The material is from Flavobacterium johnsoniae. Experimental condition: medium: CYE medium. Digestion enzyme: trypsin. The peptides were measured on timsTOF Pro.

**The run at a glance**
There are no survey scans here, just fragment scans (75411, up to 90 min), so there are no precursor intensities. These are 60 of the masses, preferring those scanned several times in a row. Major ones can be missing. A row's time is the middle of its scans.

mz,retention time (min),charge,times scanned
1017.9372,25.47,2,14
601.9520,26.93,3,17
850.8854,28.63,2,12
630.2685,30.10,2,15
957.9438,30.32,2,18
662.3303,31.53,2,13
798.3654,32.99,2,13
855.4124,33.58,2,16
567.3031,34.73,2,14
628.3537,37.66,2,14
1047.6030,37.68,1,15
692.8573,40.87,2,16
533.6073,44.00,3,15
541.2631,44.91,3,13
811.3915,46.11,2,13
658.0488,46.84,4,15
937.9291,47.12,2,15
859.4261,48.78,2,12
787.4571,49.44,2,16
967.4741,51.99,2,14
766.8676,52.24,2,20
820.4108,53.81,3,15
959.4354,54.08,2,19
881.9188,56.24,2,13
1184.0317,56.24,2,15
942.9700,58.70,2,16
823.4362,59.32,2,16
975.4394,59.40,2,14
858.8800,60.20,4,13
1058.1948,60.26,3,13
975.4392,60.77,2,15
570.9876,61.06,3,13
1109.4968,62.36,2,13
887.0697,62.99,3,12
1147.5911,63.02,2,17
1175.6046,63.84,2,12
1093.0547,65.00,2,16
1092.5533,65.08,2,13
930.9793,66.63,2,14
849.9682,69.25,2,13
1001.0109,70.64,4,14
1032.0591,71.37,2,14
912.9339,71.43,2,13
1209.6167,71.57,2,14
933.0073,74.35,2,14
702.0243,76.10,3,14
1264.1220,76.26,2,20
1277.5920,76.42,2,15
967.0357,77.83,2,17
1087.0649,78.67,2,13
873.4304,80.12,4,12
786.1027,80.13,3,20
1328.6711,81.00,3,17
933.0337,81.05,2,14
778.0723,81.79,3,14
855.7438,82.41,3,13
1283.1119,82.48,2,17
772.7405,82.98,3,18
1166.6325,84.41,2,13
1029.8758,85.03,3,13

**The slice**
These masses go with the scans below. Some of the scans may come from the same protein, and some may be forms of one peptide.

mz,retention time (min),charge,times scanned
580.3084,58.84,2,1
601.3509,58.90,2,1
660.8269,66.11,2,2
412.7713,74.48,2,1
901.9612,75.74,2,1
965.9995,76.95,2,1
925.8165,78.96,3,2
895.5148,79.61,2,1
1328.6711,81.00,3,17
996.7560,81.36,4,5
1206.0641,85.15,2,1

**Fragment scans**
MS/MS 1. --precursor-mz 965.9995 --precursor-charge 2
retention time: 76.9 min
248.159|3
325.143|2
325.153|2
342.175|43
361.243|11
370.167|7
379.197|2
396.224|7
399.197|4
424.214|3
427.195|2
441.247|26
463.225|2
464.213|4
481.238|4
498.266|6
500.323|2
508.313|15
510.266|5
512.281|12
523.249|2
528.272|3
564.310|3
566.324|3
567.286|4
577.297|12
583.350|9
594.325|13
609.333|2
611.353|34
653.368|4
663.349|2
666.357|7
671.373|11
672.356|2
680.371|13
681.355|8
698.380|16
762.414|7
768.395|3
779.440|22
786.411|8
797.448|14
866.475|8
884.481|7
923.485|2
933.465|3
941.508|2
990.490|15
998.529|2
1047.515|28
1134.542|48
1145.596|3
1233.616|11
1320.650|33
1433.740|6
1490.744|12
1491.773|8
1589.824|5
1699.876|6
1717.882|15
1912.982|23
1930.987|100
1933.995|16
Peak labels: 248.159: y2 +TK, 361.243: y3 +I, 508.313: y4 +F, 671.373: y5 +Y, 786.411: y6 +D, 933.465: y7 +F, 990.490: y8 +G, 1047.515: y9 +G, 1134.542: y10 +S, 1233.616: y11 +V, 1320.650: y12 +S, 1433.740: y13 +L, 1490.744: y14 +G, 1589.824: y15 +V, 1717.882: y16 +Q, 342.175: b3 +VNQ, 441.247: b4 +V, 498.266: b5 +G, 611.353: b6 +L, 698.380: b7 +S, 797.448: b8 +V, 884.481: b9 +S, 941.508: b10 +G, 998.529: b11 +G, 1145.596: b12 +F, 653.368: y5-H2O, 768.395: y6-H2O, 1699.876: y16-H2O, 325.153: b3-NH3, 424.214: b4-NH3, 481.238: b5-NH3, 594.325: b6-NH3, 680.371: b7-H2O, 681.355: b7-NH3, 779.440: b8-H2O, 866.475: b9-H2O, 923.485: b10-H2O, 1930.987: prec, 399.197: NQVG internal
Proposed sequence: VNQVGLSVSGGFDYFITK
Est. probability: 0.99
Other possibilities: none

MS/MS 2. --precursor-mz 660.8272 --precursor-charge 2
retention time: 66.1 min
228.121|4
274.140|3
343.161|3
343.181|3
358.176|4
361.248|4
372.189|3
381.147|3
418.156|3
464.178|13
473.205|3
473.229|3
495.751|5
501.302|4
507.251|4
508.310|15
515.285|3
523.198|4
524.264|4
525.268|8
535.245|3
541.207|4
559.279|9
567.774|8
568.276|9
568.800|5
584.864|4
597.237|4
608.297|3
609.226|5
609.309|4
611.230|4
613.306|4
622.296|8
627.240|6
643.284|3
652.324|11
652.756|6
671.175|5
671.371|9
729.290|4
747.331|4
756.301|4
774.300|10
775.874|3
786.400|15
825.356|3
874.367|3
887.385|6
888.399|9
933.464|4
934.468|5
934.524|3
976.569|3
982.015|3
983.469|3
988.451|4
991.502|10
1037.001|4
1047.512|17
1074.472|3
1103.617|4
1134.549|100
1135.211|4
Relative to scan 1, the neutral mass is about 610.34 Da lighter. Shared peaks include that scan's y3, y4, y5, y6, y7, y9 and y10. Shifted by that mass: scan 1's b9 to 274.140 (b3 here), b12 to 535.245 (b6 here).
Peak labels: 361.248: y3 +ITK, 508.310: y4 +F, 671.371: y5 +Y, 786.400: y6 +D, 933.464: y7 +F, 495.751: y8++ +G, 1047.512: y9 +G, 524.264: y9++, 1134.549: y10 +S, 567.774: y10++, 274.140: b3 +SVS, 535.245: b6 +GGF, 608.297: y11-H2O++, 507.251: a6, 652.324: prec-NH3++, 525.268: YFIT internal, 568.276: y10++ iso1
Proposed sequence: SVSGGFDYFITK
Est. probability: 0.99
Other possibilities: none

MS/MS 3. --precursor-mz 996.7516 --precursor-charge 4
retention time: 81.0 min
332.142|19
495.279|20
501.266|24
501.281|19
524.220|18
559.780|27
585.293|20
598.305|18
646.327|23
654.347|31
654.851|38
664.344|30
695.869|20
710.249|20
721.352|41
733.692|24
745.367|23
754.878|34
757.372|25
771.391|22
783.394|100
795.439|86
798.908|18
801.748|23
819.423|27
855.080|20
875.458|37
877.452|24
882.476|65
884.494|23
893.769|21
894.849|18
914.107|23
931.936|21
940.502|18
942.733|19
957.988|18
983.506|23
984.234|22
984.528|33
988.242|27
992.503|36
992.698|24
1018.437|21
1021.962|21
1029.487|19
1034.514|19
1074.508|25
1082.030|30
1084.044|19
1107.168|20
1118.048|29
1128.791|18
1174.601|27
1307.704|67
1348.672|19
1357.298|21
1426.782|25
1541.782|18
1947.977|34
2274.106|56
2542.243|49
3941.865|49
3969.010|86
Peak labels: 585.293: y5, 795.439: y7 +PL, 882.476: y8 +S, 983.506: y9 +T, 1307.704: y12 +PNL, 654.347: y12++, 754.878: y14++ +SN, 783.394: y15++ +G, 875.458: y17++ +LA, 721.352: b7, 664.344: b13++, 1541.782: b15 +VD, 771.391: b15++, 1118.048: b21++, 1174.601: b22++ +L, 646.327: b6-H2O, 598.305: b12-NH3++, 992.503: prec-NH3++++, 654.851: y12++ iso1
Proposed sequence: TTVTNFGLAHVAN(+0.98)VDPFYNTALAGSNPNLTSPLSFGFK
Est. probability: 0.60
Other possibilities: TTVTNFGLAHVANVDPFYNTALAGSNPNLTSPLSFGFK via the M+1 peak (0.15); TTVTNFGLAHVANVDPFYN(+0.98)TALAGSNPNLTSPLSFGFK (0.05)

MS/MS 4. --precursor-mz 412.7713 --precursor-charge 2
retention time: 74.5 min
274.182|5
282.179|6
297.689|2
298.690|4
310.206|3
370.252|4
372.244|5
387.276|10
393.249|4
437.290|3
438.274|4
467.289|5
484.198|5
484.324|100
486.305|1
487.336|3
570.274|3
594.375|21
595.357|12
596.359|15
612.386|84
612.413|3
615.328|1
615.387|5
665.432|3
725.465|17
Peak labels: 274.182: y2 +VR, 387.276: y3 +L, 484.324: y4 +P, 612.386: y5 +Q, 725.465: y6 +I, 438.274: b4, 370.252: y3-NH3, 467.289: y4-NH3, 595.357: y5-NH3
Proposed sequence: VIQPLVR
Est. probability: 0.99
Other possibilities: none

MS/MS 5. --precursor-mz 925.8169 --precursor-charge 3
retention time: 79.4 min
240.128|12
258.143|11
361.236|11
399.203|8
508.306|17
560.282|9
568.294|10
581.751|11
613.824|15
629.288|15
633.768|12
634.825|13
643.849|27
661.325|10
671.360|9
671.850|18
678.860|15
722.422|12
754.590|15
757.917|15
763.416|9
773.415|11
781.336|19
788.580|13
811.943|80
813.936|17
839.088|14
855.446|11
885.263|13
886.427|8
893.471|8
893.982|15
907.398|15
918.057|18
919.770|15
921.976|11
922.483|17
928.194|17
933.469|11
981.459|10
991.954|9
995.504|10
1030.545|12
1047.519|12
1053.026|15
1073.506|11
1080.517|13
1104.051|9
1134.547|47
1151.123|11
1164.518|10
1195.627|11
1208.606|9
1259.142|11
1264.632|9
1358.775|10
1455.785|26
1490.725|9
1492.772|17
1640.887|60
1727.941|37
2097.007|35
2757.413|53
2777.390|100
Against scan 1, this peptide measures about 844.44 Da heavier. Recurring here: that scan's y4, y7, y9, y10 and y14. Moved by the same mass: that scan's b6 to 1455.785 (b13 here).
Peak labels: 508.306: y4, 933.469: y7 +FDY, 1047.519: y9 +GG, 1134.547: y10 +S, 1490.725: y14, 1030.545: y19++, 258.143: b2 +EK, 671.850: b12++, 1455.785: b13 +L, 893.471: b17++, 921.976: b18++ +G, 995.504: b19++ +F, 1053.026: b20++ +D, 1264.632: b23++ +YFI, 634.825: b11-NH3++, 922.483: b18++ iso1
Proposed sequence: EKESELKVN(+0.98)QVGLSVSGGFDYFITK
Est. probability: 0.50
Other possibilities: EKESELKVNQ(+0.98)VGLSVSGGFDYFITK (0.35)

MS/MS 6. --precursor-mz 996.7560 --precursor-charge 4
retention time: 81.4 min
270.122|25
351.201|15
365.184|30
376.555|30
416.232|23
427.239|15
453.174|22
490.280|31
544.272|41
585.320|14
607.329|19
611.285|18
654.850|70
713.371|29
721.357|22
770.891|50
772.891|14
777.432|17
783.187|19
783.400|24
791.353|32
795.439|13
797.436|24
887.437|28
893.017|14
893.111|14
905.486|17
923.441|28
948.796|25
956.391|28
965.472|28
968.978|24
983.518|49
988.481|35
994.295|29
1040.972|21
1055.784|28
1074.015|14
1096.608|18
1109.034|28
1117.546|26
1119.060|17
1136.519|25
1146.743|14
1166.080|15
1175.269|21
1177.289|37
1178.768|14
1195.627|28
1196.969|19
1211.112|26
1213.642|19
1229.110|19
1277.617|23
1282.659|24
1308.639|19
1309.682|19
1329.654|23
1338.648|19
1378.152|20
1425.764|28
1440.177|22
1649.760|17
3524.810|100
Peak labels: 351.201: y3 +GFK, 795.439: y7, 983.518: y9 +TS, 1096.608: y10 +L, 783.400: y15++, 721.357: b7, 905.486: b9 +LA, 1425.764: b14, 713.371: b14++, 770.891: b15++ +D, 1117.546: b21++, 1338.648: b26++, 777.432: y7-H2O, 1195.627: b12-NH3, 654.850: b13-H2O++, 965.472: b18-H2O++, 1109.034: b21-NH3++, 1229.110: b24-H2O++, 1329.654: b26-H2O++, 1378.152: b27-H2O++
Proposed sequence: TTVTNFGLAHVANVDPFYNTALAGSNPNLTSPLSFGFK via the M+1 peak
Est. probability: 0.65
Other possibilities: TTVTNFGLAHVANVDPFYNTALAGSNPN(+0.98)LTSPLSFGFK (0.20)

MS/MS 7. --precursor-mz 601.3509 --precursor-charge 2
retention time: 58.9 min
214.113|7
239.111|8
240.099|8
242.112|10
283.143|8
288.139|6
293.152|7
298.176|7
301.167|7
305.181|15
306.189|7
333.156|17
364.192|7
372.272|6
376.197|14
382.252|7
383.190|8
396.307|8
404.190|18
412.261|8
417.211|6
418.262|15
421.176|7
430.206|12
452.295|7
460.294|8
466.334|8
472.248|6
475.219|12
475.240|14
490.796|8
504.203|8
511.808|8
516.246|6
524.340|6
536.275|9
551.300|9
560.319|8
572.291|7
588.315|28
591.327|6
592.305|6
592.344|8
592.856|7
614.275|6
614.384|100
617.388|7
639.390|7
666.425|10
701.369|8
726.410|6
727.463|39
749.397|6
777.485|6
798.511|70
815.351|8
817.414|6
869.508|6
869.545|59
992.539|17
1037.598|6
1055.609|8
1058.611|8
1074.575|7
Peak labels: 305.181: y3 +TGK, 418.262: y4 +I, 614.384: y6 +PV, 727.463: y7 +I, 798.511: y8 +A, 869.545: y9 +A, 333.156: b3 +FGQ, 404.190: b4 +A, 588.315: b6 +AI, 1055.609: b11, 490.796: y10-NH3++, 1037.598: b11-H2O, 376.197: a4, 560.319: a6, 592.344: prec-H2O++
Proposed sequence: FGQAAIPVITGK
Est. probability: 0.50
Other possibilities: FGQAALPVITGK (0.50)

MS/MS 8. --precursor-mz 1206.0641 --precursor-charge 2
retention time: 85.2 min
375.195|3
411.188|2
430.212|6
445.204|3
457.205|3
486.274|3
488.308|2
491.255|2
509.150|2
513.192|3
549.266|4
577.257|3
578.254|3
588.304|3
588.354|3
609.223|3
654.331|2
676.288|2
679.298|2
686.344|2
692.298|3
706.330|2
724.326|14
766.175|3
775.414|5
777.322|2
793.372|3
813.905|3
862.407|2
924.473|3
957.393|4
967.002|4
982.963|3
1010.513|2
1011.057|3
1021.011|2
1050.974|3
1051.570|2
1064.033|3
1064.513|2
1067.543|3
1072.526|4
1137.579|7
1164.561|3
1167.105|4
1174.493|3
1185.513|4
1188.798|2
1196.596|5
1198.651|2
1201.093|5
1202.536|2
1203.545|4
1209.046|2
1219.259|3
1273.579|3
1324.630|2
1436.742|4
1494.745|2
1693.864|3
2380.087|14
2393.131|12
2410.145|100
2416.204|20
Peak labels: 775.414: y7, 1137.579: y10 +NFT, 1436.742: y13 +DLA, 577.257: b5, 724.326: b6 +F, 1202.536: b10, 1273.579: b11 +A, 430.212: b4-H2O, 706.330: b6-H2O, 957.393: b8-NH3, 1185.513: b10-NH3, 549.266: a5, 2410.145: prec, 1203.545: b10 iso1
Proposed sequence: NFSVEFSYDLANFTSTTLEPK via the M+1 peak
Est. probability: 0.70
Other possibilities: none

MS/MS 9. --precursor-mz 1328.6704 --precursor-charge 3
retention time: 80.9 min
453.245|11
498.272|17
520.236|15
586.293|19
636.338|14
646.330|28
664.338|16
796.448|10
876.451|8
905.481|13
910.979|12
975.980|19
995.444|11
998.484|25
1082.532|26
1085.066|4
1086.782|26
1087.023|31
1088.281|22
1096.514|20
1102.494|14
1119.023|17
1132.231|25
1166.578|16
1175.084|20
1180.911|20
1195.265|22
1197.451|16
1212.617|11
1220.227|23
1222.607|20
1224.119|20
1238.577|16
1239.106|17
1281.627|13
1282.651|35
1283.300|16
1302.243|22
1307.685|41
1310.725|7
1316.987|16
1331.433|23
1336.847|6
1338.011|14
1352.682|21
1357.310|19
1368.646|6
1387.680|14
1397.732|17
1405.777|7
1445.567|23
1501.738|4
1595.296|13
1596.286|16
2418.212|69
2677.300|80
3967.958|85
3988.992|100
Peak labels: 498.272: y4, 1307.685: y12, 910.979: y18++, 1222.607: y23++, 664.338: b6, 905.481: b9 +GLA, 1212.617: b12 +HVA, 1082.532: b20++, 2677.300: b26, 1387.680: b27++ +P, 1595.296: b31++, 646.330: b6-H2O, 636.338: a6
Proposed sequence: TTVTNFGLAHVANVDPFYN(+0.98)TALAGSNPNLTSPLSFGFK
Est. probability: 0.25
Other possibilities: none

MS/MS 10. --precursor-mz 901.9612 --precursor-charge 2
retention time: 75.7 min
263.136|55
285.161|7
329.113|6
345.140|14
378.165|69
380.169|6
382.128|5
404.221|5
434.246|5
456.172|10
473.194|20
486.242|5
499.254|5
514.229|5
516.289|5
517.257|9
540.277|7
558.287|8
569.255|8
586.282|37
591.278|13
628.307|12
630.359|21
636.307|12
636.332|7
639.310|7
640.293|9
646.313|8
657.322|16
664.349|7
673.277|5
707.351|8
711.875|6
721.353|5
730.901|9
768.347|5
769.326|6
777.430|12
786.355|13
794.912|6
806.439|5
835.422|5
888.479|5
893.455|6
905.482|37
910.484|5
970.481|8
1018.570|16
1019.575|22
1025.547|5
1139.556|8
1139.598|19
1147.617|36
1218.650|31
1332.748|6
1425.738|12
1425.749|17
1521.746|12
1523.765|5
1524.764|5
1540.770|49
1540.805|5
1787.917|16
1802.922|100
Peak labels: 263.136: y2 +PF, 378.165: y3 +D, 591.278: y5 +NV, 1139.598: y11, 517.257: b5, 721.353: b7 +FG, 905.482: b9 +LA, 1425.749: b14, 1540.770: b15 +D, 499.254: b5-H2O, 646.313: b6-H2O, 1523.765: b15-NH3, 893.455: prec-NH3++, 1524.764: b15-NH3 iso1
Proposed sequence: TTVTNFGLAHVANVDPF
Est. probability: 0.80
Other possibilities: none

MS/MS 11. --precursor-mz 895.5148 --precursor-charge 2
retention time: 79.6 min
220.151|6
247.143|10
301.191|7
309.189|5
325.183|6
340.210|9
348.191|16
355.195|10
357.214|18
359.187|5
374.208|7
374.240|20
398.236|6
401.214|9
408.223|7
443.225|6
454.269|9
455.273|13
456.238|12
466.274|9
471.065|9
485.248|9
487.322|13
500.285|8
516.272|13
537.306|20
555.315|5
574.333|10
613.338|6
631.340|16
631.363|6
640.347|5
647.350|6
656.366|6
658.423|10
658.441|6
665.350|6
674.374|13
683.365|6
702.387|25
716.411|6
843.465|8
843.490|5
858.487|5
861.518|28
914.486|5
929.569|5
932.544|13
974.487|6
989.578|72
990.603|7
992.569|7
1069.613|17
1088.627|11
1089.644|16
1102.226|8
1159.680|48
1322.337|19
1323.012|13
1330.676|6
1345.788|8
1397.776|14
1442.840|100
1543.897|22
Peak labels: 374.240: y3 +NIK, 487.322: y4 +I, 861.518: y8, 932.544: y9 +A, 989.578: y10 +G, 1088.627: y11 +V, 1159.680: y12 +A, 1345.788: y14 +SV, 1442.840: y15 +P, 1543.897: y16 +T, 247.143: b2 +FV, 348.191: b3 +T, 631.340: b6 +PSV, 702.387: b7 +A, 858.487: b9 +VG, 357.214: y3-NH3, 613.338: b6-H2O, 355.195: PSVA internal, 398.236: GLIN internal, 454.269: PSVAV internal
Proposed sequence: FVTPSVAVGAGFGLINIK
Est. probability: 0.99
Other possibilities: none

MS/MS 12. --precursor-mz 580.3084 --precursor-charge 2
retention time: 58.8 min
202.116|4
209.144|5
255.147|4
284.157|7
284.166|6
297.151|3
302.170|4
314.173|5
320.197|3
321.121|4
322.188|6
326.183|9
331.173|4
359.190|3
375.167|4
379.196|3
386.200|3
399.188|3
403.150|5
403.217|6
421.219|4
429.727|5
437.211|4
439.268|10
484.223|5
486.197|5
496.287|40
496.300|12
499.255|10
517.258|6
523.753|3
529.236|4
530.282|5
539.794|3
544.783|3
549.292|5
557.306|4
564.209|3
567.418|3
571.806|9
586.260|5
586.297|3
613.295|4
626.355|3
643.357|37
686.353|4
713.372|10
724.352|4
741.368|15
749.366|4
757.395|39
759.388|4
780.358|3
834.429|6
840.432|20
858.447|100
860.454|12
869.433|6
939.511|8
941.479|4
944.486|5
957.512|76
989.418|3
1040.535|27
Peak labels: 255.147: y2 +HV, 326.183: y3 +A, 439.268: y4 +L, 496.287: y5 +G, 643.357: y6 +F, 322.188: y6++, 757.395: y7 +N, 379.196: y7++, 858.447: y8 +T, 429.727: y8++, 957.512: y9 +V, 302.170: b3 +TTV, 403.217: b4 +T, 517.258: b5 +N, 834.429: b8 +FGL, 840.432: y8-H2O, 421.219: y8-NH3++, 939.511: y9-H2O, 1040.535: y10-H2O, 284.157: b3-H2O, 499.255: b5-H2O, 571.806: prec-NH3++
Proposed sequence: TTVTNFGLAHV
Est. probability: 0.99
Other possibilities: none

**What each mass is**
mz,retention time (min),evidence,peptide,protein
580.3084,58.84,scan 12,TTVTNFGLAHV,Uncharacterized protein (A5FEB7)
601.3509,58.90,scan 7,FGQAAIPVITGK (I or L uncertain),Uncharacterized protein (A5FEB7)
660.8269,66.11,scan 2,SVSGGFDYFITK,Uncharacterized protein (A5FEB7)
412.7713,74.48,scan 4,VIQPLVR,Uncharacterized protein (A5FEB7)
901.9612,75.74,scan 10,TTVTNFGLAHVANVDPF (uncertain),"Uncharacterized protein (A5FEB7), if the peptide is right"
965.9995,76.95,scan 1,VNQVGLSVSGGFDYFITK,Uncharacterized protein (A5FEB7)
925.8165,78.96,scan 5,EKESELKVN(+0.98)QVGLSVSGGFDYFITK (site uncertain),Uncharacterized protein (A5FEB7)
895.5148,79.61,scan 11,FVTPSVAVGAGFGLINIK,Uncharacterized protein (A5FEB7)
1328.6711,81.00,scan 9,TTVTNFGLAHVANVDPFYN(+0.98)TALAGSNPNLTSPLSFGFK (only a guess),"Uncharacterized protein (A5FEB7), if the peptide is right"
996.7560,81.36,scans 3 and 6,TTVTNFGLAHVANVDPFYNTALAGSNPNLTSPLSFGFK via the M+1 peak (uncertain),Uncharacterized protein (A5FEB7)
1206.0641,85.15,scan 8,NFSVEFSYDLANFTSTTLEPK via the M+1 peak (uncertain),"Uncharacterized protein (A5FEB7), if the peptide is right"

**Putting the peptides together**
- Scans 1, 2, 4, 5, 6, 7, 11 and 12: 8 peptides of Uncharacterized protein (Fjoh_3442, A5FEB7). These scans cover residues 60-77, 92-98, 110-146 and 172-209 of its 212 residues. Scans 3, 8, 9 and 10 may belong here too.